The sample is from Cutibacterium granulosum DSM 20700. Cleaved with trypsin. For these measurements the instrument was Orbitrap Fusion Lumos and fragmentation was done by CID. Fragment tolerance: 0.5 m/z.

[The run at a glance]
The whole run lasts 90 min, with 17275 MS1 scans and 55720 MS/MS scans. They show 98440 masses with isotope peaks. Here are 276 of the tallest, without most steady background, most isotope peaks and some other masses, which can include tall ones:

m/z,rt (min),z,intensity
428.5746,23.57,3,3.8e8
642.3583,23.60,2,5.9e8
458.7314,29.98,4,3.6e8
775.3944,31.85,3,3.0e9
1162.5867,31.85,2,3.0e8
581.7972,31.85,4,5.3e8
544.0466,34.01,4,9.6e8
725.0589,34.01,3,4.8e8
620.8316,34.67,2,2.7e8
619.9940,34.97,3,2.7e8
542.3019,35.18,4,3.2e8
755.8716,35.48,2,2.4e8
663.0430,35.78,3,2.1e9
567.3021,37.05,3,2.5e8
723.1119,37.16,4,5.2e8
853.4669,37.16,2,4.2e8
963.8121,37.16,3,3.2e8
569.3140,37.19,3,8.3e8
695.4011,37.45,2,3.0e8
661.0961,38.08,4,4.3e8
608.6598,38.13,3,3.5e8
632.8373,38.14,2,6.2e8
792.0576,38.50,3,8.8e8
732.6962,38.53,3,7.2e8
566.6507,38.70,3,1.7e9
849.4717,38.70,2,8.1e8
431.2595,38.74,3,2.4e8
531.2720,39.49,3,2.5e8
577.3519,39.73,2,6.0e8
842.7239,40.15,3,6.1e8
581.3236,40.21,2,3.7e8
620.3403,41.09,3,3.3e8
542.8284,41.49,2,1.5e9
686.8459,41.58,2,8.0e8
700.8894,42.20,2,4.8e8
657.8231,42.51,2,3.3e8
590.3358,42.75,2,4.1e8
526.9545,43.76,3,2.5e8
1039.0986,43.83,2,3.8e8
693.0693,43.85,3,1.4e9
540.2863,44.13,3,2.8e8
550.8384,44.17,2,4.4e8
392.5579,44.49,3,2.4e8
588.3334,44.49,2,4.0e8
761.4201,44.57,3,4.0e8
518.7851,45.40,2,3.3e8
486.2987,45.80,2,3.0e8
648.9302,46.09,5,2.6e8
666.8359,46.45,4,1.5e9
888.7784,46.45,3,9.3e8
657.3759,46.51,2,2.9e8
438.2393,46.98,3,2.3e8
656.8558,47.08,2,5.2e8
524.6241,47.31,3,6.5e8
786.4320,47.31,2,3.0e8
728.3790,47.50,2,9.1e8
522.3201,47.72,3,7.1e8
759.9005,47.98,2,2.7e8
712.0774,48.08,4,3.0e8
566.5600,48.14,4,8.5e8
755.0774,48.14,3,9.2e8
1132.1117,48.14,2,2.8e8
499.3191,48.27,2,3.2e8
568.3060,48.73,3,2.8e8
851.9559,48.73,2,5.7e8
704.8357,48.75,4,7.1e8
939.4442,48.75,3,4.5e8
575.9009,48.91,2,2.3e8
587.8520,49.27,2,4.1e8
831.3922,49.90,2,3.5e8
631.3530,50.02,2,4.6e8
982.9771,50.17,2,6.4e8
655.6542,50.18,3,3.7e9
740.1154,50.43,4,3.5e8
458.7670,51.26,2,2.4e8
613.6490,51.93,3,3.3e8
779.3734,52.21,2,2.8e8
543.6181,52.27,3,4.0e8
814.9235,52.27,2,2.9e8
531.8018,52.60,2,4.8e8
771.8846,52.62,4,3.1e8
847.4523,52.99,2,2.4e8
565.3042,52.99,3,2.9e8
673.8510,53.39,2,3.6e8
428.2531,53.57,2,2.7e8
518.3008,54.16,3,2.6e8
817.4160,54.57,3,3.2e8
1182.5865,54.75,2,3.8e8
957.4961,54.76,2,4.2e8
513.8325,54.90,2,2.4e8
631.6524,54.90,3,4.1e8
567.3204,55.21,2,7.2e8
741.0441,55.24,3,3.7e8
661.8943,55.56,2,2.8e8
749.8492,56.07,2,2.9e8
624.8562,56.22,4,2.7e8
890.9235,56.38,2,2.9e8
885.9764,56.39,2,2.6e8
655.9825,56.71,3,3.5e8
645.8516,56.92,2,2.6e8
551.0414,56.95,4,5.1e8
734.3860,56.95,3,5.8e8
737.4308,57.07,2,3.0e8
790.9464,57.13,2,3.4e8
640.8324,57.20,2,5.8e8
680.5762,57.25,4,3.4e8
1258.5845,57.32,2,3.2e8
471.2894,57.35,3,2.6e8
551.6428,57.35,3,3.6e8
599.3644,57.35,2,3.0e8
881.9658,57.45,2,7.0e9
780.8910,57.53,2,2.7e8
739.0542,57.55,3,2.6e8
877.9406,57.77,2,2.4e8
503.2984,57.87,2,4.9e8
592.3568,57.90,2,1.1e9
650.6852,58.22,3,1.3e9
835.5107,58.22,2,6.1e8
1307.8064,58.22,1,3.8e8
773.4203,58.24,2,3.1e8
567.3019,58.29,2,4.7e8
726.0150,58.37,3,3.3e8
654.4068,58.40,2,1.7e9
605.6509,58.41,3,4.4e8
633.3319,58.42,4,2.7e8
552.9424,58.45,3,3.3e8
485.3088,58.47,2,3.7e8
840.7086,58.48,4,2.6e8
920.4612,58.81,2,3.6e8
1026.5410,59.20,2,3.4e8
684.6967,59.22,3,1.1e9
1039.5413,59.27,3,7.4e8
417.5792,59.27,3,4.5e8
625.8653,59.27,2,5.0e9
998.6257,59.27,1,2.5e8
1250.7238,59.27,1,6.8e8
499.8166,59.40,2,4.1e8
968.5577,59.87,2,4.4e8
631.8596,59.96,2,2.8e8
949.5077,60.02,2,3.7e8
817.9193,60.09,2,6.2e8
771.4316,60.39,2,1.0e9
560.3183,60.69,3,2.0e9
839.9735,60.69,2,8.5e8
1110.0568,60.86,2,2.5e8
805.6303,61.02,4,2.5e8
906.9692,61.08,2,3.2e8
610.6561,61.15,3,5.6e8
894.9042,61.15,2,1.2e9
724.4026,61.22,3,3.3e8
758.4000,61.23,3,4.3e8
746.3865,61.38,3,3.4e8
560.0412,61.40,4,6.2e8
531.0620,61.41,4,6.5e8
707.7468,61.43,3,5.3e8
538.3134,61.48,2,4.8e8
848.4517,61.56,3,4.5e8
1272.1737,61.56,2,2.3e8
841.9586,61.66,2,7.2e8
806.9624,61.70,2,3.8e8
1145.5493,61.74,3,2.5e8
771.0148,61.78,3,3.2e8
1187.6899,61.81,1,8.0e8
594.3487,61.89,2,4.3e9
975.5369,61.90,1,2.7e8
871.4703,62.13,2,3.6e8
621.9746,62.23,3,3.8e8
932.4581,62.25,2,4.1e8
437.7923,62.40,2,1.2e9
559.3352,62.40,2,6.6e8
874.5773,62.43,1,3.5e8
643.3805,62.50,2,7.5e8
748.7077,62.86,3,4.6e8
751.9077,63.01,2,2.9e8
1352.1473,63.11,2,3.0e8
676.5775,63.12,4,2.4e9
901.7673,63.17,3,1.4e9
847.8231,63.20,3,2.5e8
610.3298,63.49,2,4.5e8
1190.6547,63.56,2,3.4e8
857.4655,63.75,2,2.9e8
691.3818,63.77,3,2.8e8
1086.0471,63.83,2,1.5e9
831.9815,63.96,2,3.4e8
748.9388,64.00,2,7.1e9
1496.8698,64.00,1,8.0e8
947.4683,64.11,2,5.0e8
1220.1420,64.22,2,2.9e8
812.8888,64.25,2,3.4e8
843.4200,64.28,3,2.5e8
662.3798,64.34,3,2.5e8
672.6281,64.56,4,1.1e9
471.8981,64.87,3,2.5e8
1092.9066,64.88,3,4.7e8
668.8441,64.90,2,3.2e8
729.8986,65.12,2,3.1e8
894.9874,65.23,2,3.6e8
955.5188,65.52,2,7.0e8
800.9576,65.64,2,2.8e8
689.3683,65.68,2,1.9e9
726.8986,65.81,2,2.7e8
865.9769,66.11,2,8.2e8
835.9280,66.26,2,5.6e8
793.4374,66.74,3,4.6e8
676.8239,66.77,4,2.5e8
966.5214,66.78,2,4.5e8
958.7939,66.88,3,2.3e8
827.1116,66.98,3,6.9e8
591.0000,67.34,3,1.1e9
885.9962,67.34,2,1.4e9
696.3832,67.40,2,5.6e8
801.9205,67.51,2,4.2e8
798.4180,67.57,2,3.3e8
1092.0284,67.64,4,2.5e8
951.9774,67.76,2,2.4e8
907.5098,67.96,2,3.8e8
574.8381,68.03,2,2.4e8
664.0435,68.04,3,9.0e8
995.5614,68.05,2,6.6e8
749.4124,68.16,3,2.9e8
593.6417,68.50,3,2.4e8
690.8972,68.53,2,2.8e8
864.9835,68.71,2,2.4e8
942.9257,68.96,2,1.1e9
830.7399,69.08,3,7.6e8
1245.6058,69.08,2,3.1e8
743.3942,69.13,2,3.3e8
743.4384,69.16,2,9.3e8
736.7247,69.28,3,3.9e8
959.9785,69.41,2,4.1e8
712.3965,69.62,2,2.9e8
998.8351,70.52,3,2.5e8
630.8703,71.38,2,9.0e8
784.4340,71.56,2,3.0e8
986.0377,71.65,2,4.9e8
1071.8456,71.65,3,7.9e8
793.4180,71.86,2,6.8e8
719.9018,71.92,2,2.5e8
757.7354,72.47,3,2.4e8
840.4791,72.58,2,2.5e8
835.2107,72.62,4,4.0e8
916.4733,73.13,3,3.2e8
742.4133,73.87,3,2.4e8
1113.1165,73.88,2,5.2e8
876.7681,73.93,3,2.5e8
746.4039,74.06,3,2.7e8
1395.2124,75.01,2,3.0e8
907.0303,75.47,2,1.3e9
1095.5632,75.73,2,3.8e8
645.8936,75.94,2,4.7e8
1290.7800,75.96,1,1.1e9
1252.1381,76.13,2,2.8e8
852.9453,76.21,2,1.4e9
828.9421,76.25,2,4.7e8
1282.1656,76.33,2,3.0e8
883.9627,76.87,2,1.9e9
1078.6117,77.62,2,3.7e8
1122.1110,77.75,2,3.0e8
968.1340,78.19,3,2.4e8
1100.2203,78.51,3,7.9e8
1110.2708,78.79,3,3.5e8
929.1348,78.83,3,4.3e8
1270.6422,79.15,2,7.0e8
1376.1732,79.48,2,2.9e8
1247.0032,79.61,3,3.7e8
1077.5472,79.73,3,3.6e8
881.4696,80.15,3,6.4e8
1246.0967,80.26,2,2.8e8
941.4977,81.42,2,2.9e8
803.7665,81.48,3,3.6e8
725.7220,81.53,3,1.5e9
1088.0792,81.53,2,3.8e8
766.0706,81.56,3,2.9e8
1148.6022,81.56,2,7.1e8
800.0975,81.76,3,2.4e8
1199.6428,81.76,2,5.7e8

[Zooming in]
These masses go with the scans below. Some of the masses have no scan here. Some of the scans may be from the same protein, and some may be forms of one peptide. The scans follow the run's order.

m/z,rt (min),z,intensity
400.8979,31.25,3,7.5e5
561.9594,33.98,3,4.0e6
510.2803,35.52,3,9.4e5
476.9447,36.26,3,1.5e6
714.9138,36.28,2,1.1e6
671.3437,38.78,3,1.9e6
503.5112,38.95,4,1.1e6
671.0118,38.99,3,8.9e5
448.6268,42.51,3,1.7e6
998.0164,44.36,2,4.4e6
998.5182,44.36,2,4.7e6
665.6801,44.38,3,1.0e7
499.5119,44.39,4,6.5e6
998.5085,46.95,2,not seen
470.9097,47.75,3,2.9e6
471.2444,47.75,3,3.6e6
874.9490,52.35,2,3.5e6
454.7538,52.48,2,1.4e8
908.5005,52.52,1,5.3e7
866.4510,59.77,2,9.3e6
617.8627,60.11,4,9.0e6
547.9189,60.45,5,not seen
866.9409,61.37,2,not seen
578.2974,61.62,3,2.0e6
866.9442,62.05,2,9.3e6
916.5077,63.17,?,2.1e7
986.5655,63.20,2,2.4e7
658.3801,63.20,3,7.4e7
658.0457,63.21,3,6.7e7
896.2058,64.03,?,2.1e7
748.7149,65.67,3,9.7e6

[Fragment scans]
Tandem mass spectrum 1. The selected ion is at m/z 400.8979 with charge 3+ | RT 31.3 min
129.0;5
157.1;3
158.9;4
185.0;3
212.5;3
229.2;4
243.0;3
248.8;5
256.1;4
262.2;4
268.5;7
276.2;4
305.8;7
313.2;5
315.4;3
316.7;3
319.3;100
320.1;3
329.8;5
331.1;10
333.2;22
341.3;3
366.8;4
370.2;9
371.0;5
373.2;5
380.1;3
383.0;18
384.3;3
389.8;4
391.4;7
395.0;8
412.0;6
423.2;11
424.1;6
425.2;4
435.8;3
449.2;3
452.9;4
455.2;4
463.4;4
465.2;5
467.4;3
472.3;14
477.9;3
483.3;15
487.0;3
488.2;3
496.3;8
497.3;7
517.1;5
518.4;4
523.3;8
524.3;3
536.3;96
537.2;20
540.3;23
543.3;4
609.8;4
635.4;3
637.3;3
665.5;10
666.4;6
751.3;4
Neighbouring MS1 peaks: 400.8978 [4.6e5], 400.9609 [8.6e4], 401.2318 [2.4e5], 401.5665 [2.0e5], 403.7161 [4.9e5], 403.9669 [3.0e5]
Peaks accounted for: none made
Top candidate: none found

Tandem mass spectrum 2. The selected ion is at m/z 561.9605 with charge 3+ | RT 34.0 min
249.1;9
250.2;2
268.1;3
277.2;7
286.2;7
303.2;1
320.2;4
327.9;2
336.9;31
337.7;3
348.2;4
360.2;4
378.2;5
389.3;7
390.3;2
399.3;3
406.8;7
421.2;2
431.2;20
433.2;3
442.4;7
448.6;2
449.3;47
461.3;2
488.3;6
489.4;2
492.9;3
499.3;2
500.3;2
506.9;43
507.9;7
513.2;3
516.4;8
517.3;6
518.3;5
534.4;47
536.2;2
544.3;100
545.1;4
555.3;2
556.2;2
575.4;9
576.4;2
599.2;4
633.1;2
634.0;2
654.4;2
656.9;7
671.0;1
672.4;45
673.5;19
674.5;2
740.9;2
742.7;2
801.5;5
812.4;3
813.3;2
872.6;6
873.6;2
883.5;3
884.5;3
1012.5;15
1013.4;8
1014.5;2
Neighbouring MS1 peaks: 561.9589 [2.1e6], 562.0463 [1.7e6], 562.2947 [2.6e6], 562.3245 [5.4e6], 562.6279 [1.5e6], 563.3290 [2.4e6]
Peaks accounted for: y3 +TLR (389.3); y4 +V (488.3); y5 +S (575.4); y6 +P (672.4); y6^2 (336.9); y7 +E (801.5); y8 +A (872.6); b4 (399.3); b5 +H (536.2); b7 +YL (812.4); b7^2 (406.8); b8 +A (883.5); b8^2 (442.4); b9 +E (1012.5); b9^2 (506.9); y3+i (390.3); y4+i (489.4); y5+i (576.4); y6+i (673.5); b7+i (813.3); y8+i (873.6); b9+i (1013.4)
Top candidate: GFGHHYLAEPSVTLR (firm, 99%)

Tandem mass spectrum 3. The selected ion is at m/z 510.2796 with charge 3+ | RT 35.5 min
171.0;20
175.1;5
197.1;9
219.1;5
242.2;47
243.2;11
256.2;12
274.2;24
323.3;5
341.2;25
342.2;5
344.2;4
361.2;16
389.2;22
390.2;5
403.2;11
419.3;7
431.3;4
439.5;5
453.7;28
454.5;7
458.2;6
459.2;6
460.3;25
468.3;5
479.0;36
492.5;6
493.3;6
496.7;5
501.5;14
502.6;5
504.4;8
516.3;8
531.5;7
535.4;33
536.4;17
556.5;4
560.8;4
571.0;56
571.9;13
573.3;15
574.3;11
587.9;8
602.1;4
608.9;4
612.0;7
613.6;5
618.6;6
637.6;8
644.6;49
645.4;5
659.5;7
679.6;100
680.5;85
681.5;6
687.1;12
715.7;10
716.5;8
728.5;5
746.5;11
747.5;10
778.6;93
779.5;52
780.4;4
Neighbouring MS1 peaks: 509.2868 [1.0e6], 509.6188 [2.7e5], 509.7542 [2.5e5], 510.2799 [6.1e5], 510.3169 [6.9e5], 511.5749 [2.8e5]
Peaks accounted for: y1 +R (175.1); y3 +EG (361.2); y9^2 (479.0); y10^2 +L (535.4); y11^2 +A (571.0); y12^2 +F (644.6); y13^2 +A (679.6); y13^3 (453.7); y14^2 +A (715.7); b2 +VA (171.0); b3 +A (242.2); b4 +F (389.2); b5 +A (460.3); b6 +L (573.3); y3-17 (344.2); p-18^3 (504.4); b4+i (390.2)
Top candidate: VAAFALPGTSRPEGR (firm, 99%)

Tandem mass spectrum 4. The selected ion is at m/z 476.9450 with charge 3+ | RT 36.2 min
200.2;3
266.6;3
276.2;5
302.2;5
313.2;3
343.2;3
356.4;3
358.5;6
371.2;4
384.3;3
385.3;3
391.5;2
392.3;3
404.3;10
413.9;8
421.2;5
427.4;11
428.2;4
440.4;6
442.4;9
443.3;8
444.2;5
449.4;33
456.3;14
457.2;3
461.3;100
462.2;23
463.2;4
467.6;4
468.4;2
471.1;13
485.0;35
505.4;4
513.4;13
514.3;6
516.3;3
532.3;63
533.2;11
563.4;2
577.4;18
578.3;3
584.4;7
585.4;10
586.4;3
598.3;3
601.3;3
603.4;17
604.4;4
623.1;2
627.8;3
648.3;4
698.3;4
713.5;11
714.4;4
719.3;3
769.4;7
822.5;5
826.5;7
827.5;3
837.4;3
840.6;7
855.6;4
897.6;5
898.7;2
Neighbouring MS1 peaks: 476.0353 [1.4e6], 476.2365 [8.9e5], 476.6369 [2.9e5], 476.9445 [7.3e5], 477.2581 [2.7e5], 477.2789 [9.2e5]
Peaks accounted for: y2 +TR (276.2); y3 +Q (404.3); y4 +G (461.3); y5 +A (532.3); y6 +A (603.4); b2 +KA (200.2); b6 (584.4); b7 +E (713.5); b8 +L (826.5); b8^2 (413.9); b9 +A (897.6); b9^2 (449.4); b10^2 +A (485.0); b11^2 +G (513.4); b12^2 +Q (577.4); y6-18 (585.4); y4+i (462.2); y5+i (533.2); y6+i (604.4); b7+i (714.4); b8+i (827.5); b9+i (898.7)
Top candidate: KAGTLIELAAGQTR (firm, 99%)

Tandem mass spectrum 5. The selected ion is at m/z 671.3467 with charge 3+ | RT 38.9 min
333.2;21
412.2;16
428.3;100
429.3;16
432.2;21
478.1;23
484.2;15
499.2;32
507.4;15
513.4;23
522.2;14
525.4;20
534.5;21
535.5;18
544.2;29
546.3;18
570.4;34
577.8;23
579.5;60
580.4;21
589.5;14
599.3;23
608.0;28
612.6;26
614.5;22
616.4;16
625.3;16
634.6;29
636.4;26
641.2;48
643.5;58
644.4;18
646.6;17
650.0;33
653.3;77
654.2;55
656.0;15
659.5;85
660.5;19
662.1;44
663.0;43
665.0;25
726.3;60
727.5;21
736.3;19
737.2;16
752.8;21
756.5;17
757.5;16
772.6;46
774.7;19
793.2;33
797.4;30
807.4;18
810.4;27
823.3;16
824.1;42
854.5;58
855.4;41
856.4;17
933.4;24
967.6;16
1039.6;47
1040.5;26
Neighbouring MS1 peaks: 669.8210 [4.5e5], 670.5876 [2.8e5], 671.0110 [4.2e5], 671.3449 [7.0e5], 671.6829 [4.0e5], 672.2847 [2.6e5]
Peaks accounted for: y3 +GTR (333.2); y4 +V (432.2); y6 +FM(ox) (726.3); y7 +A (797.4); y8 +G (854.5); y10 +NA (1039.6); b7 (772.6); b10^2 +TVN (544.2); b12^2 +AG (608.0); b13^2 +A (643.5); b5-18 (546.3); y5 or b11^2 (579.5); y6+i (727.5); y8+i (855.4); y10+i (1040.5)
Top candidate: ELAHLAHTVNAGAFM(ox)VGTR via the M+1 peak (firm, 98%)

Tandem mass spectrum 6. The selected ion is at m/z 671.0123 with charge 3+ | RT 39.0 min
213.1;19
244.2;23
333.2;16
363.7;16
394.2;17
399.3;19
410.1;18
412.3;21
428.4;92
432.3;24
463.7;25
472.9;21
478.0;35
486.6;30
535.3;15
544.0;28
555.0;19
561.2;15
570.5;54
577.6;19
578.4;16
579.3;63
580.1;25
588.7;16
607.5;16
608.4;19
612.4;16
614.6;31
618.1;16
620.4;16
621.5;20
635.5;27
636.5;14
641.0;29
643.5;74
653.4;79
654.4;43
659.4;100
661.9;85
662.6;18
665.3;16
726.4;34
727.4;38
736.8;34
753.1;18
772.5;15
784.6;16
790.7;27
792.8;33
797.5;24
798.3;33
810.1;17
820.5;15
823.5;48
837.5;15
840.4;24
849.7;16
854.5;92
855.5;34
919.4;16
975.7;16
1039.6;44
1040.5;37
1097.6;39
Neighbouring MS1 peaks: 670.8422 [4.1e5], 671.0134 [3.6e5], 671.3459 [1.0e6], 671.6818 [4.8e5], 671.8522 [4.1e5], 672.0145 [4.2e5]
Peaks accounted for: y3 +GTR (333.2); y4 +V (432.3); y5 +M(ox) (579.3); y6 +F (726.4); y7 +A (797.5); y7^2 (399.3); y8 +G (854.5); y10 +NA (1039.6); y12^2 +TV (620.4); y16^2 (849.7); b7 (772.5); b10^2 +TVN (544.0); b13^2 +AGA (643.5); b15^2 +FM(ox) (790.7); b16^2 or y16-18^2 (840.4); p-18^3 (665.3); y8+i (855.5)
Top candidate: ELAHLAHTVNAGAFM(ox)VGTR (firm, 99%)

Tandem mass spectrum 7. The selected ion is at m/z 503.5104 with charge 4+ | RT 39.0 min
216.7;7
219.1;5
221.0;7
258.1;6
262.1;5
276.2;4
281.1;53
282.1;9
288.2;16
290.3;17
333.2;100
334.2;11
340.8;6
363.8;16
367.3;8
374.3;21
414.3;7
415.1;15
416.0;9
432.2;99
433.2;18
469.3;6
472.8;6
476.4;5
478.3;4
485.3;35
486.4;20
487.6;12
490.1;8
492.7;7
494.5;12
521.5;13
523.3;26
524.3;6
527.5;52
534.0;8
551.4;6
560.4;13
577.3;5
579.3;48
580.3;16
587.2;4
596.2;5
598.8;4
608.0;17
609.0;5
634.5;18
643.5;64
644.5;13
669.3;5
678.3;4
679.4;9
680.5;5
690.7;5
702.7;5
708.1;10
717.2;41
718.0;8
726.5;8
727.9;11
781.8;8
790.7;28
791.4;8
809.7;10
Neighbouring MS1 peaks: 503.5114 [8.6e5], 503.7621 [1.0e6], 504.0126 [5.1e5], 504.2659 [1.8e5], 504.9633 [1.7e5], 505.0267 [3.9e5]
The same neutral mass as scan 6, in a different charge state and at about the same time. Shared peaks include that scan's b13^2, b15^2, y3, y4 and y6.
Peaks accounted for: y2 +TR (276.2); y3 +G (333.2); y4 +V (432.2); y5^2 +M(ox) (290.3); y6 +F (726.5); y6^2 (363.8); b12^2 (608.0); b13^2 +A (643.5); b14^2 +F (717.2); b15^2 +M(ox) (790.7); b15^3 (527.5); y2-18 (258.1); y4-18 (414.3); b13-18^2 (634.5); y5 or b11^2 (579.3)
Top candidate: ELAHLAHTVNAGAFM(ox)VGTR (good, 90%)

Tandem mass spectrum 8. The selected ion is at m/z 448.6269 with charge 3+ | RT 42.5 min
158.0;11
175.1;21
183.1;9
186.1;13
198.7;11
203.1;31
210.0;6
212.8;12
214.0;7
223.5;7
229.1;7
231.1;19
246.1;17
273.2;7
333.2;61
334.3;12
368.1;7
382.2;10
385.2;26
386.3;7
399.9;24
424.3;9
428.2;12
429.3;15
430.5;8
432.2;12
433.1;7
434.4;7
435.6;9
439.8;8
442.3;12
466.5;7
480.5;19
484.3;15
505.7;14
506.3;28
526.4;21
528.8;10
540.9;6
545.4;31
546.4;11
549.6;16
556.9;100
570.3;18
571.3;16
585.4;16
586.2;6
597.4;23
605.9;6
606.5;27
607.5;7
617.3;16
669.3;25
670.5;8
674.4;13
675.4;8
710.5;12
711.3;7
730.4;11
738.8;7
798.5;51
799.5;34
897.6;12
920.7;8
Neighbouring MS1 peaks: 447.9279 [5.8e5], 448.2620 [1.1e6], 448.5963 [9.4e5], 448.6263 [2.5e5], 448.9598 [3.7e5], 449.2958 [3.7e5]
Peaks accounted for: y1 +R (175.1); y3 +PL (385.2); y4 +V (484.3); y5 +I (597.4); y6 +I (710.5); y8 +PI (920.7); b3 +(pyro)-QRR (424.3); b3^2 (212.8); b8^2 (480.5); b9^2 +P (528.8); b10^2 +L (585.4); y1-17 (158.0); y10^2 or b5-17 (617.3); y3+i (386.3)
Top candidate: (pyro)-QRRPIIIVPLR (good, 95%)

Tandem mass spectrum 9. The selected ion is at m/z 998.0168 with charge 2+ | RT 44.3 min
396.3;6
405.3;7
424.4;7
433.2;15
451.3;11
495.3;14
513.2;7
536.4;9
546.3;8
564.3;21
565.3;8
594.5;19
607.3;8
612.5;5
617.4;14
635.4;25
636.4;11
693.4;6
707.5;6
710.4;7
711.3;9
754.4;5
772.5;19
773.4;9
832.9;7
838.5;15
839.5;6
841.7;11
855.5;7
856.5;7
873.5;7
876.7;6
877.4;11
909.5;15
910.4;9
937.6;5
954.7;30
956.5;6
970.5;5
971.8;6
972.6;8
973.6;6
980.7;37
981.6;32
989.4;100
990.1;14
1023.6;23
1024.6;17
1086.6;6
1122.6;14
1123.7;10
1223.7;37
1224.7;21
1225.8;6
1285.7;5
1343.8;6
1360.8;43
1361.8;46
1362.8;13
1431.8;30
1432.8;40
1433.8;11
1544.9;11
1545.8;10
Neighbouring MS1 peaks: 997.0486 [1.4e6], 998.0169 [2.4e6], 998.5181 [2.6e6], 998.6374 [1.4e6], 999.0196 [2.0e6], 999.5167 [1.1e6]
Against scan 6, this peptide measures about 16.00 Da lighter. Shared peaks include scan 6's b7. Moved by the same mass, divided by the ion's charge: scan 6's y6 to 710.4, y8 to 838.5, y10 to 1023.6, y12^2 to 612.5, y16^2 to 841.7.
Peaks accounted for: y6 (710.4); y8 +GA (838.5); y9 +A (909.5); y10 +N (1023.6); y11 +V (1122.6); y12 +T (1223.7); y12^2 (612.5); y13 +H (1360.8); y14 +A (1431.8); y15 +L (1544.9); y16^2 +H (841.7); y17^2 +A (877.4); b4 (451.3); b5 +L (564.3); b6 +A (635.4); b7 +H (772.5); b8 +T (873.5); b9 +V (972.6); b10 +N (1086.6); b13 +AGA (1285.7); b14 +F (1432.8); y6-17 (693.4); y13-17 (1343.8); y14-18^2 (707.5); b4-18 (433.2); b6-18 (617.4); b7-18 (754.4); b8-18 (855.5); b9-18 (954.7); a5 (536.4); a6 (607.3); p-18^2 (989.4); b5+i (565.3); b6+i (636.4); b7+i (773.4); y8+i (839.5); y9+i (910.4); b9+i (973.6); y10+i (1024.6); y11+i (1123.7); y12+i (1224.7); y13+i (1361.8); b14+i (1433.8)
Top candidate: ELAHLAHTVNAGAFMVGTR (firm, 99%)

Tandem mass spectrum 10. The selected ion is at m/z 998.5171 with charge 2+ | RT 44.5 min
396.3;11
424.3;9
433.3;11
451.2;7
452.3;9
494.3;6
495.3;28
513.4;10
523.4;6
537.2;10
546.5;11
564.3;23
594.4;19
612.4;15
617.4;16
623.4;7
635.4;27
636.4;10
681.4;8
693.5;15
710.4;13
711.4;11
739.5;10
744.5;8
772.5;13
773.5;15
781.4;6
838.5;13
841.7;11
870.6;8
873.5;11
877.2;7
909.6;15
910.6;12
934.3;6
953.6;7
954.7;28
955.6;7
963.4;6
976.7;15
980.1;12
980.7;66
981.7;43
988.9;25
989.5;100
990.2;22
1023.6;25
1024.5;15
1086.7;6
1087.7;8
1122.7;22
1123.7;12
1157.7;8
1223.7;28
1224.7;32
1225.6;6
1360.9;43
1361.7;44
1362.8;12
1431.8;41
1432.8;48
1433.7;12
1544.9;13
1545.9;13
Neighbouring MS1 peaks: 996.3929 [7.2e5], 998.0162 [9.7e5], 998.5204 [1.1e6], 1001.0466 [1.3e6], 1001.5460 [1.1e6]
Peaks accounted for: y6 (710.4); y7 +A (781.4); y8 +G (838.5); y9 +A (909.6); y10 +N (1023.6); y11 +V (1122.7); y12 +T (1223.7); y12^2 (612.4); y13 +H (1360.9); y14 +A (1431.8); y15 +L (1544.9); y16^2 +H (841.7); y17^2 +A (877.2); b4 (451.2); b5 +L (564.3); b6 +A (635.4); b7 +H (772.5); b8 +T (873.5); b10 +VN (1086.7); b11 +A (1157.7); b14 +GAF (1432.8); y6-17 (693.5); b4-18 (433.3); b5-18 (546.5); b6-18 (617.4); a7 (744.5); p-18^2 (988.9); b6+i (636.4); y10+i (1024.5); y11+i (1123.7); y13+i (1361.7); b14+i (1433.7)
Top candidate: ELAHLAHTVNAGAFMVGTR via the M+1 peak (tentative, 55%); alternatively ELAHLAHTVN(deam)AGAFMVGTR (tentative, 45%)
The extra dalton could be deamidation or an isotope peak.

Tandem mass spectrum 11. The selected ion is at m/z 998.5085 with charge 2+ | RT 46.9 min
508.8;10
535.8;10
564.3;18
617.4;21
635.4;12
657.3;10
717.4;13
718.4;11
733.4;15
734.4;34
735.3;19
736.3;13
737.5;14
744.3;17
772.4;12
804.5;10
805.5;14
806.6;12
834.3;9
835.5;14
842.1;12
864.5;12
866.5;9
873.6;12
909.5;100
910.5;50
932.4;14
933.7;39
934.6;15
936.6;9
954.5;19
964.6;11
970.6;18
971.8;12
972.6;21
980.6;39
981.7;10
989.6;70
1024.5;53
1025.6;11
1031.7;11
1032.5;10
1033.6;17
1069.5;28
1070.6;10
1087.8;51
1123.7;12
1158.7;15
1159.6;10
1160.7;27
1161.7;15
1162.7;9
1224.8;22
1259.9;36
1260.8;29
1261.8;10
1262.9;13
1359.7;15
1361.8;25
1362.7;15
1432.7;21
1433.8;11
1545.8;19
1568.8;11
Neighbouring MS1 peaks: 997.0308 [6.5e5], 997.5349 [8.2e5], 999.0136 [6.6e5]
Relative to scan 9, this peptide measures about 0.98 Da heavier. Recurring here: scan 9's b5, b6, b7, b8, b9, y9 and y16^2.
Peaks accounted for: y9 (909.5); y10 +N(deam) (1024.5); y11 +V (1123.7); y13 +HT (1361.8); y14 +A (1432.7); y15 +L (1545.8); y16^2 +H (842.1); b5 (564.3); b6 +A (635.4); b7 +H (772.4); b8 +T (873.6); b9 +V (972.6); b10 +N(deam) (1087.8); b11 +A (1158.7); b6-18 (617.4); b9-18 (954.5); b10-18 (1069.5); a7 (744.3); p-18^2 (989.6); y9+i (910.5); y10+i (1025.6); b11+i (1159.6); y13+i (1362.7)
Top candidate: ELAHLAHTVN(deam)AGAFMVGTR (firm, 99%)

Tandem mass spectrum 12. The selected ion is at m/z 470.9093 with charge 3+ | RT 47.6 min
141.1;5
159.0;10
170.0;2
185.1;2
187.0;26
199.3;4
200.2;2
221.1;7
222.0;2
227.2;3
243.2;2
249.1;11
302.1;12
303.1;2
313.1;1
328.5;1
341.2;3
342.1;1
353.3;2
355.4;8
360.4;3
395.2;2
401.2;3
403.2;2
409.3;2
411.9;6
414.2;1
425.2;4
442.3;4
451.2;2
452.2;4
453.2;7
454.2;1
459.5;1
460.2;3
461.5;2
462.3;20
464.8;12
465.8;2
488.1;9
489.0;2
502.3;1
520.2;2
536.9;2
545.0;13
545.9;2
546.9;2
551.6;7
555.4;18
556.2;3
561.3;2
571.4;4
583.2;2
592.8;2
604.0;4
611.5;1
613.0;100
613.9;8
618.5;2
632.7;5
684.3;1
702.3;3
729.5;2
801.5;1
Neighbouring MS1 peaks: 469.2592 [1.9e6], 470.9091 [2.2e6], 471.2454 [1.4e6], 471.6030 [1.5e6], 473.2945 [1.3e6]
Peaks accounted for: y3 +ANR (360.4); y4^2 +H (249.1); y6^2 +VL (355.4); y7^2 +L (411.9); y8^2 +T (462.3); y9^2 +W (555.4); y10^2 +D (613.0); b2 +GE (187.0); b3 +D (302.1); b4 +W (488.1); b6 +TL (702.3); b7^2 +V (401.2); p-18^3 (464.8); imm. W (159.0); b4+i (489.0)
Top candidate: GEDWTLVLHANR (firm, 99%)

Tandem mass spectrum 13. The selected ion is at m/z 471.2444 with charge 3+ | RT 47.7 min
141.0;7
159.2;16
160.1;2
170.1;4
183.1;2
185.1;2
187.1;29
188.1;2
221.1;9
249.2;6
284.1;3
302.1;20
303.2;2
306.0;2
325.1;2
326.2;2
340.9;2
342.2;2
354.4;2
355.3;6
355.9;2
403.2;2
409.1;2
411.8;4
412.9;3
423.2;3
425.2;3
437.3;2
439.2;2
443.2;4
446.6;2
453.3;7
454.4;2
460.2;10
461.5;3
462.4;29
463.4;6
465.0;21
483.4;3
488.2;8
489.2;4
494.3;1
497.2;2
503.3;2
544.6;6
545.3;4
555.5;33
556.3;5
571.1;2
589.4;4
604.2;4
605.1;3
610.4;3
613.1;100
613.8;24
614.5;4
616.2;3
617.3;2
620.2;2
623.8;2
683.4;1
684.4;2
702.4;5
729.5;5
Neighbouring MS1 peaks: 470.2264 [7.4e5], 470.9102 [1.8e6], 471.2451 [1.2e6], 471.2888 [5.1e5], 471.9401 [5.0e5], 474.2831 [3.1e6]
Peaks accounted for: y5 (610.4); y6^2 +V (355.3); y7^2 +L (411.8); y8^2 +T (462.4); y9^2 +W (555.5); y10^2 +D (613.1); b2 +GE (187.1); b3 +D (302.1); b4 +W (488.2); b6 +TL (702.4); b3-18 (284.1); a4 (460.2); p-18^3 (465.0); imm. W (159.2)
Top candidate: GEDWTLVLHANR via the M+1 peak (firm, 99%)

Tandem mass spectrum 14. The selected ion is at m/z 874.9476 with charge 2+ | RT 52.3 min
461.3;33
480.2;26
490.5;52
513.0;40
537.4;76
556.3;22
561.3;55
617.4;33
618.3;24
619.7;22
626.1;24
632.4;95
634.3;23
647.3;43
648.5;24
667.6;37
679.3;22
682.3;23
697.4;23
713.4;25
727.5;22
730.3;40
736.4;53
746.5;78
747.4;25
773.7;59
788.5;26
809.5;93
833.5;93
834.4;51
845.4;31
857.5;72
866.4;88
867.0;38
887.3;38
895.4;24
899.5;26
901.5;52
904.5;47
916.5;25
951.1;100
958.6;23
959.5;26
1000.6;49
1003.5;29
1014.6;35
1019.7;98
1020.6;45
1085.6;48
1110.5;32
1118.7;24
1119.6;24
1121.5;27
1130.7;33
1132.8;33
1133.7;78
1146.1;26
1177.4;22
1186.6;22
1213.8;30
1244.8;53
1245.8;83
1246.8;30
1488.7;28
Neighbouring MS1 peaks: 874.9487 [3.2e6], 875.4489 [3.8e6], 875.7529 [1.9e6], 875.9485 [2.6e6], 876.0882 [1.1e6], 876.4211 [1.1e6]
Peaks accounted for: y5 (461.3); y8 +N(deam)GL (746.5); y9 +S (833.5); y10 +A (904.5); y11 +D (1019.7); y12 +L (1132.8); y13 +I (1245.8); y15 +NE (1488.7); b5 (617.4); b6 +L (730.3); b7 +D (845.4); b8 +A (916.5); b9 +S (1003.5); b10 +N(deam) (1118.7); y6-18 (556.3); b6-17 (713.4); b8-17 (899.5); p-18^2 (866.4); y8+i (747.4); y9+i (834.4); y11+i (1020.6); y13+i (1246.8)
Top candidate: LM(ox)NEILDASN(deam)GLGASVK (good, 85%)

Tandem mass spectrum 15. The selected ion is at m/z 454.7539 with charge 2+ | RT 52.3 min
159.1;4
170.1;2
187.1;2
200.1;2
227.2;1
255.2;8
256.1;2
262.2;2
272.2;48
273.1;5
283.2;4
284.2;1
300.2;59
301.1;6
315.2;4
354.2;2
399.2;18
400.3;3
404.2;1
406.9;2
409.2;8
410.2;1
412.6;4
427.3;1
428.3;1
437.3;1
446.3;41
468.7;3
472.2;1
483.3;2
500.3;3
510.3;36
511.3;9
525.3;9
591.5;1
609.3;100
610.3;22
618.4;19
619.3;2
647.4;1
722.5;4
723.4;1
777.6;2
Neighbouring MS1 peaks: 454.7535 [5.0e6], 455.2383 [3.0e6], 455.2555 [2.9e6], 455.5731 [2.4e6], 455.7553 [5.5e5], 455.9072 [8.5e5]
Peaks accounted for: y2 +SR (262.2); y3 +F (409.2); y4 +T (510.3); y5 +V (609.3); y6 +L (722.5); b2 +WL (300.2); b3 +V (399.2); b4 +T (500.3); b5 +F (647.4); b2-17 (283.2); a2 (272.2); b3+i (400.3); y3+i (410.2); y4+i (511.3); y5+i (610.3); y6+i (723.4)
Top candidate: WLVTFSR (firm, 99%)

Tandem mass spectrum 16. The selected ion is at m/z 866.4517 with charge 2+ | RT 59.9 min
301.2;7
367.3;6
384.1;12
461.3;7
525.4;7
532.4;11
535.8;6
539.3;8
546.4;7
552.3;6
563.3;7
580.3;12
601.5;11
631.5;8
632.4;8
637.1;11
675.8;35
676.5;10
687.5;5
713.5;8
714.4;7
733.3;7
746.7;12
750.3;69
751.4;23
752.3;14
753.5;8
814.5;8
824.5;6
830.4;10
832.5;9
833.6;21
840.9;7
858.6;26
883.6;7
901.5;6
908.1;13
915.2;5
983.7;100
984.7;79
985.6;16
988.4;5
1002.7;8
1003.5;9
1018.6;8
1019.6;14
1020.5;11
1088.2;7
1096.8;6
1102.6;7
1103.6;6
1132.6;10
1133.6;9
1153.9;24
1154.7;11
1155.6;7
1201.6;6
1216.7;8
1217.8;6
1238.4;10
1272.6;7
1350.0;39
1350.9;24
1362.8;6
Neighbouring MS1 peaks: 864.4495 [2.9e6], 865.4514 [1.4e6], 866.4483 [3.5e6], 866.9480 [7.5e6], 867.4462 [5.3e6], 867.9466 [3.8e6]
Peaks accounted for: y5 (461.3); y7 +GL (631.5); y9 +SN (832.5); y11 +DA (1018.6); y14^2 +EIL (687.5); b5 (601.5); y9-18 (814.5)
Top candidate: LMNEILDASNGLGASVK (tentative, 45%)

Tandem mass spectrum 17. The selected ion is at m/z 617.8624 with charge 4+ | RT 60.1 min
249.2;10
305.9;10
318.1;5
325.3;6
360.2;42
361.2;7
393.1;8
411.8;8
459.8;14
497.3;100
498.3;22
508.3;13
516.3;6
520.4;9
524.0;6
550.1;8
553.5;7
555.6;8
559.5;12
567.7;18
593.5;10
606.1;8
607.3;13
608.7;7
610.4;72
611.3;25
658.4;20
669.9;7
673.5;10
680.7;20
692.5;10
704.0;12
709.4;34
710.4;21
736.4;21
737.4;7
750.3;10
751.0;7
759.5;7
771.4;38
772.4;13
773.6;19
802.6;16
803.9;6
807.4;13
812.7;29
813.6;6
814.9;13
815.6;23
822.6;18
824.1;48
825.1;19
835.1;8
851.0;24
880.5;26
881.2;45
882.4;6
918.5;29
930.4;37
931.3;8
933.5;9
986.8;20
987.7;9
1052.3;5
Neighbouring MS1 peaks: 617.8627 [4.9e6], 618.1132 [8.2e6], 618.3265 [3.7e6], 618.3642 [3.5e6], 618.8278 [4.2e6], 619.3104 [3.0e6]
Compared with scan 12, the neutral mass is about 1057.71 Da heavier. The peaks in common include scan 12's y3, y4^2 and y7^2. Shifted by that mass, divided by the ion's charge: scan 12's b7^2 to 930.4 (b16^2 here).
Peaks accounted for: y3 +ANR (360.2); y4 +H (497.3); y4^2 (249.2); y5 +L (610.4); y5^2 (305.9); y6 +V (709.4); y7 +L (822.6); y7^2 (411.8); b5 (593.5); b6 +V (692.5); b12^2 (680.7); b13^2 +W (773.6); b14^2 +T (824.1); b16^2 +LV (930.4); b17^2 +L (986.8); y20^3 or b7-18 (771.4); y3+i (361.2); y4+i (498.3); y5+i (611.3)
Top candidate: RPIIIVPLRGEDWTLVLHANR (firm, 99%)

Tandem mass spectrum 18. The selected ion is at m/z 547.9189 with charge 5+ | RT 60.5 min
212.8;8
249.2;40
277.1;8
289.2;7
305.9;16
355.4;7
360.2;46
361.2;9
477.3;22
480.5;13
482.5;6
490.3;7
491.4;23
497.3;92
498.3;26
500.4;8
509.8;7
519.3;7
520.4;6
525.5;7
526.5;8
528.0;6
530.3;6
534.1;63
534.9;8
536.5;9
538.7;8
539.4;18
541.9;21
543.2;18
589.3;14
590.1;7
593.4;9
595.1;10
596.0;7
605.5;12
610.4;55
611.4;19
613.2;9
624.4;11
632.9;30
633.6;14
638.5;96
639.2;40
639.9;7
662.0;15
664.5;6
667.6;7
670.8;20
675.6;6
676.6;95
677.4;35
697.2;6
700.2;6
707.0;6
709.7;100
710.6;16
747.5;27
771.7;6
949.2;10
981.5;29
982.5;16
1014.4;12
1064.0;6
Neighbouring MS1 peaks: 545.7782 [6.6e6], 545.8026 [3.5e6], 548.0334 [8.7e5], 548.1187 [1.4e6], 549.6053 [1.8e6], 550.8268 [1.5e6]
Against scan 17, this peptide measures about 267.14 Da heavier. Shared peaks include that scan's y3, y4, y4^2, y5 and y5^2.
Peaks accounted for: y2 +NR (289.2); y3 +A (360.2); y4 +H (497.3); y4^2 (249.2); y5 +L (610.4); y5^2 (305.9); y6^2 +V (355.4); y11^2 (677.4); b3^2 +(pyro)-QRR (212.8); b6 +PII (747.5); b8^2 +IV (480.5); b14^3 (543.2); b17^2 +WTL (1014.4); b17^3 (676.6); b18^3 +V (709.7); y5-17 or y15^3 (593.4); y3+i (361.2); y4+i (498.3); y5+i (611.4)
Top candidate: (pyro)-QRRPIIIVPLRGEDWTLVLHANR (firm, 99%)

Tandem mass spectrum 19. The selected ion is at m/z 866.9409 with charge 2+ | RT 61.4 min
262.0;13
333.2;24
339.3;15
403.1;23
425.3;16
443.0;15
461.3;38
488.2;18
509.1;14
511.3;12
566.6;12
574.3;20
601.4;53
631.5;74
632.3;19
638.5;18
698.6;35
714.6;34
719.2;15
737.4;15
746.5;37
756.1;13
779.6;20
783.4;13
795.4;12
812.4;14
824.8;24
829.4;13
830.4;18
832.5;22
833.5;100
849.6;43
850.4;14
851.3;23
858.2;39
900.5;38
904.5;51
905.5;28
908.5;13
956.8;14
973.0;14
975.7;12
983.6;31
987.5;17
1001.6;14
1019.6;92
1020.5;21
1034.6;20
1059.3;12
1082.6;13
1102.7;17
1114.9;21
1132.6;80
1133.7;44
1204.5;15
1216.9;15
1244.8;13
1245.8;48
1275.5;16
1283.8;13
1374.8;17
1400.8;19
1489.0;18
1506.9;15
Relative to scan 14, the neutral mass is about 16.01 Da lighter. The peaks in common include that scan's y5, y8, y9, y10, y11, y12 and y13. Moved by the same mass: that scan's b5 to 601.4, b6 to 714.6, b7 to 829.4, b8 to 900.5, b9 to 987.5.
Peaks accounted for: y3 +SVK (333.2); y5 +GA (461.3); y6 +L (574.3); y7 +G (631.5); y8 +N(deam) (746.5); y9 +S (833.5); y10 +A (904.5); y11 +D (1019.6); y12 +L (1132.6); y13 +I (1245.8); y14 +E (1374.8); b4 (488.2); b5 +I (601.4); b6 +L (714.6); b7 +D (829.4); b8 +A (900.5); b9 +S (987.5); b10 +N(deam) (1102.7); b14 (1400.8); b7-17 (812.4); p-18^2 (858.2); y7+i (632.3); y10+i (905.5); y11+i (1020.5); y12+i (1133.7)
Top candidate: LMNEILDASN(deam)GLGASVK (firm, 99%)

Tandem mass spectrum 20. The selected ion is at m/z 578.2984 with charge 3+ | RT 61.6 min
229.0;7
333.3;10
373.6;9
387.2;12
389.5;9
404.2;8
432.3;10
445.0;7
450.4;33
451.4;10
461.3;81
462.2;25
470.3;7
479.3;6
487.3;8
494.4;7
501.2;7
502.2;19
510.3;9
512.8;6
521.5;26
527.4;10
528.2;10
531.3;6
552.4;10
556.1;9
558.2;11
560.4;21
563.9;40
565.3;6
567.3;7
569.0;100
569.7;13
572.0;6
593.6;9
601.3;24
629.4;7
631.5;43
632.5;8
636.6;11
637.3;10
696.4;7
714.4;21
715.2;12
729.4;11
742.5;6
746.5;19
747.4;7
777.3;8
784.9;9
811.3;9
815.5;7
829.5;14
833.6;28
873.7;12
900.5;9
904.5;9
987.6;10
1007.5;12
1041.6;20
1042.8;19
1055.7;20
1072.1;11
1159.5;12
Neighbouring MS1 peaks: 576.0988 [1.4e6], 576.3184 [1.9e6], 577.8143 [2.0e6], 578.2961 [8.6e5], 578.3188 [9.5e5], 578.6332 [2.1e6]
The same neutral mass as scan 19, at another charge and at about the same time. The peaks in common include scan 19's b8, b9, y3, y5, y7, y8, y9 and y10.
Peaks accounted for: y3 +SVK (333.3); y4 +A (404.2); y5 +G (461.3); y7 +GL (631.5); y8 +N(deam) (746.5); y8^2 (373.6); y9 +S (833.6); y10 +A (904.5); y11^2 +D (510.3); b5 (601.3); b6 +L (714.4); b7 +D (829.5); b8 +A (900.5); b9 +S (987.6); b9^2 (494.4); b11 +N(deam)G (1159.5); y8-17 (729.4); y9-18 (815.5); b4-18 (470.3); b6-18 (696.4); b16-18^2 (784.9); y5+i (462.2); y7+i (632.5); y8+i (747.4)
Top candidate: LMNEILDASN(deam)GLGASVK (firm, 98%)

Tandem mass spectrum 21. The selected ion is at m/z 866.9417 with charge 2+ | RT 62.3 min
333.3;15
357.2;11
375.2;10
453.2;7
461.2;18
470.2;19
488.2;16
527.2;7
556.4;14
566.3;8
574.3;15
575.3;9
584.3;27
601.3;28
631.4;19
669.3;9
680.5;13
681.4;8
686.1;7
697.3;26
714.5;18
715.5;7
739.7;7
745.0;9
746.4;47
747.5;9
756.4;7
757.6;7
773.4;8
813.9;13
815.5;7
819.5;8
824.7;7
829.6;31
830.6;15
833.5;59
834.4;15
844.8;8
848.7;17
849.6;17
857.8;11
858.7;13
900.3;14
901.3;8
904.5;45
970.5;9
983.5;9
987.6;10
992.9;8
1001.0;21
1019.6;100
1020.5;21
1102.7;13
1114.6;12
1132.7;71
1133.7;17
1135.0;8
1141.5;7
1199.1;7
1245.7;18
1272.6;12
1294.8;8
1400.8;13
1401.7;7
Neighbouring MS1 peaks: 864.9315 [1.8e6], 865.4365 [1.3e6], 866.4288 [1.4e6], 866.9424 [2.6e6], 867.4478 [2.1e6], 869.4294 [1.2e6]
Same precursor as scan 19. The peaks in common include that scan's y6, y7, y8, y9, y10, y11, y12 and y13.
Peaks accounted for: y3 +SVK (333.3); y5 +GA (461.2); y6 +L (574.3); y7 +G (631.4); y8 +N(deam) (746.4); y9 +S (833.5); y10 +A (904.5); y11 +D (1019.6); y12 +L (1132.7); y13 +I (1245.7); y15^2 +NE (745.0); b4 (488.2); b5 +I (601.3); b6 +L (714.5); b7 +D (829.6); b8 +A (900.3); b9 +S (987.6); b10 +N(deam) (1102.7); b12 +GL (1272.6); b14 +GA (1400.8); y6-18 (556.4); y9-18 (815.5); y12-18 (1114.6); b4-18 (470.2); b5-17 (584.3); b6-17 (697.3); b9-17 (970.5); b11-18 (1141.5); b6+i (715.5); y8+i (747.5); b7+i (830.6); y9+i (834.4); b8+i (901.3); y11+i (1020.5); y12+i (1133.7); b14+i (1401.7)
Top candidate: LMNEILDASN(deam)GLGASVK (firm, 99%)

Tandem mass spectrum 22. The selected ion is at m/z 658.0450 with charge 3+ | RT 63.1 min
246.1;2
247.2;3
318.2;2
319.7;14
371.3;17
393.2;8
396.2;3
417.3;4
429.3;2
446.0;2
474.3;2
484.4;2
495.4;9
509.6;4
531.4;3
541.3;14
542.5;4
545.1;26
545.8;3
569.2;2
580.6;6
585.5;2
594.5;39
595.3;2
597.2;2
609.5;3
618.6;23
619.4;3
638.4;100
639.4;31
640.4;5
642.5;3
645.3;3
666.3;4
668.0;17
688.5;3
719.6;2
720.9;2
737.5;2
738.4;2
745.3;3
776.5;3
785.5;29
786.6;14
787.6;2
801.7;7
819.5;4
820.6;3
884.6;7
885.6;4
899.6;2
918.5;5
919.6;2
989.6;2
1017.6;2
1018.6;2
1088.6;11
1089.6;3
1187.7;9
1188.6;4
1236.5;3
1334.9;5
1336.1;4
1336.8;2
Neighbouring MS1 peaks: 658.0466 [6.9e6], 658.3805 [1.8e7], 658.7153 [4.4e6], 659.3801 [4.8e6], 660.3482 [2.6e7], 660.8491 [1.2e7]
Peaks accounted for: y3 +PVR (371.3); y4 +I (484.4); y5 +G (541.3); y6 +P (638.4); y6^2 (319.7); y7 +F (785.5); y7^2 (393.2); y8 +V (884.6); b8 (819.5); b9 +V (918.5); b10 +V (1017.6); b10^2 (509.6); b11 +A (1088.6); b11^2 (545.1); b12 +V (1187.7); b12^2 (594.5); b13 +F (1334.9); b13^2 (668.0); b16^2 +PGI (801.7); b18^2 +PV (899.6); y6+i (639.4); y7+i (786.6); y8+i (885.6); b9+i (919.6); b11+i (1089.6); b12+i (1188.6); b13+i (1336.1)
Top candidate: VPMSGHPLVVAVFPGIPVR (firm, 99%)

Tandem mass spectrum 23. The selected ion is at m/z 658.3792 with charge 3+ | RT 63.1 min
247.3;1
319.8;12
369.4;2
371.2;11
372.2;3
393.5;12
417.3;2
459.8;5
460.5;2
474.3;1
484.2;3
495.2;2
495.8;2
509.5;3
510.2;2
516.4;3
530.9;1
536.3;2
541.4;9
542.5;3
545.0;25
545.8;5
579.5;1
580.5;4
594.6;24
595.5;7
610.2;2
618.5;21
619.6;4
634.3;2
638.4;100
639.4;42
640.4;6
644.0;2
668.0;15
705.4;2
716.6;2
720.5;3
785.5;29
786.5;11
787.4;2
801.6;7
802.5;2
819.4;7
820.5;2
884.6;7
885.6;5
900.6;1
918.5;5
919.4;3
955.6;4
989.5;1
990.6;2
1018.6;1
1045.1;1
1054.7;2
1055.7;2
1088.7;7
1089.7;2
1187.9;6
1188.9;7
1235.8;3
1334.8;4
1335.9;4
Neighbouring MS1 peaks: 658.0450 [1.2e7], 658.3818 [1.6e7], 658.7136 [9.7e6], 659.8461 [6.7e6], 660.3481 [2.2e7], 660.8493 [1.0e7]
Peaks accounted for: y3 +PVR (371.2); y4 +I (484.2); y5 +G (541.4); y6 +P (638.4); y6^2 (319.8); y7 +F (785.5); y7^2 (393.5); y8 +V (884.6); y9 +A (955.6); y10 +V (1054.7); b8 (819.4); b9 +V (918.5); b9^2 (459.8); b10^2 +V (509.5); b11 +A (1088.7); b11^2 (545.0); b12^2 +V (594.6); b13 +F (1334.8); b13^2 (668.0); y3+i (372.2); y5+i (542.5); y6+i (639.4); y7+i (786.5); b8+i (820.5); y8+i (885.6); b9+i (919.4); b11+i (1089.7); b13+i (1335.9)
Top candidate: VPMSGHPLVVAVFPGIPVR via the M+1 peak (firm, 99%)

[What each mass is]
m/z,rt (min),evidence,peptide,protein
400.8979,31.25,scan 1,no label,-
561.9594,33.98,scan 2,GFGHHYLAEPSVTLR,DUF4432 domain-containing protein (U1FDI3)
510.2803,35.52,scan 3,VAAFALPGTSRPEGR,DUF4432 domain-containing protein (U1FDI3)
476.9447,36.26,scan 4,KAGTLIELAAGQTR,DUF4432 domain-containing protein (U1FDI3)
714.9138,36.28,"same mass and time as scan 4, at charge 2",KAGTLIELAAGQTR,DUF4432 domain-containing protein (U1FDI3)
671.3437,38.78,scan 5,ELAHLAHTVNAGAFM(ox)VGTR via the M+1 peak,Integral membrane protein (U1GME0)
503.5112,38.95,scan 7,ELAHLAHTVNAGAFM(ox)VGTR,Integral membrane protein (U1GME0)
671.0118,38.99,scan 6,ELAHLAHTVNAGAFM(ox)VGTR,Integral membrane protein (U1GME0)
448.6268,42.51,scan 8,(pyro)-QRRPIIIVPLR,Integral membrane protein (U1GME0)
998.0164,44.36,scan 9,ELAHLAHTVNAGAFMVGTR,Integral membrane protein (U1GME0)
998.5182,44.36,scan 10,ELAHLAHTVNAGAFMVGTR via the M+1 peak (uncertain),Integral membrane protein (U1GME0)
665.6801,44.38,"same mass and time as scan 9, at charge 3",ELAHLAHTVNAGAFMVGTR,Integral membrane protein (U1GME0)
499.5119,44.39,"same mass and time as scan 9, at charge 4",ELAHLAHTVNAGAFMVGTR,Integral membrane protein (U1GME0)
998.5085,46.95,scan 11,ELAHLAHTVN(deam)AGAFMVGTR,Integral membrane protein (U1GME0)
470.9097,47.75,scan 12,GEDWTLVLHANR,Integral membrane protein (U1GME0)
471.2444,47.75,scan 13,GEDWTLVLHANR via the M+1 peak,Integral membrane protein (U1GME0)
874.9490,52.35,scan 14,LM(ox)NEILDASN(deam)GLGASVK,rpsG
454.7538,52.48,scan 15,WLVTFSR,rpsG
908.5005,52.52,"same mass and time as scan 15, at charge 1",WLVTFSR,rpsG
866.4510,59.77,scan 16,LMNEILDASNGLGASVK (only a guess),"rpsG, if the peptide is right"
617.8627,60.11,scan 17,RPIIIVPLRGEDWTLVLHANR,Integral membrane protein (U1GME0)
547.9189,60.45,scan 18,(pyro)-QRRPIIIVPLRGEDWTLVLHANR,Integral membrane protein (U1GME0)
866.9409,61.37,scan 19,LMNEILDASN(deam)GLGASVK,rpsG
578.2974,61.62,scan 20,LMNEILDASN(deam)GLGASVK,rpsG
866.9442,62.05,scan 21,LMNEILDASN(deam)GLGASVK,rpsG
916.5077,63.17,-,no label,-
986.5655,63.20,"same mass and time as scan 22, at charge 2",VPMSGHPLVVAVFPGIPVR,Integral membrane protein (U1GME0)
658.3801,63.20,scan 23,VPMSGHPLVVAVFPGIPVR via the M+1 peak,Integral membrane protein (U1GME0)
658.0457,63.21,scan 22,VPMSGHPLVVAVFPGIPVR,Integral membrane protein (U1GME0)
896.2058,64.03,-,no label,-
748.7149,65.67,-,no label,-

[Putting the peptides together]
- Scans 2, 3 and 4: 3 peptides of DUF4432 domain-containing protein (H641_03505, U1FDI3). These scans cover residues 142-156, 297-311 and 316-329 of its 350 residues.
- Scans 5, 6, 7, 8, 9, 10, 11, 12, 13, 17, 18, 22 and 23: 6 peptides of Integral membrane protein (H641_02152, U1GME0). These scans cover residues 29-47, 128-146 and 170-192 of its 216 residues.
- Scans 14, 15, 19, 20 and 21: 2 peptides of Small ribosomal subunit protein uS7 (rpsG, U1F6Y1). These scans cover residues 103-109 and 120-136 of its 156 residues. Scan 16 may belong here too.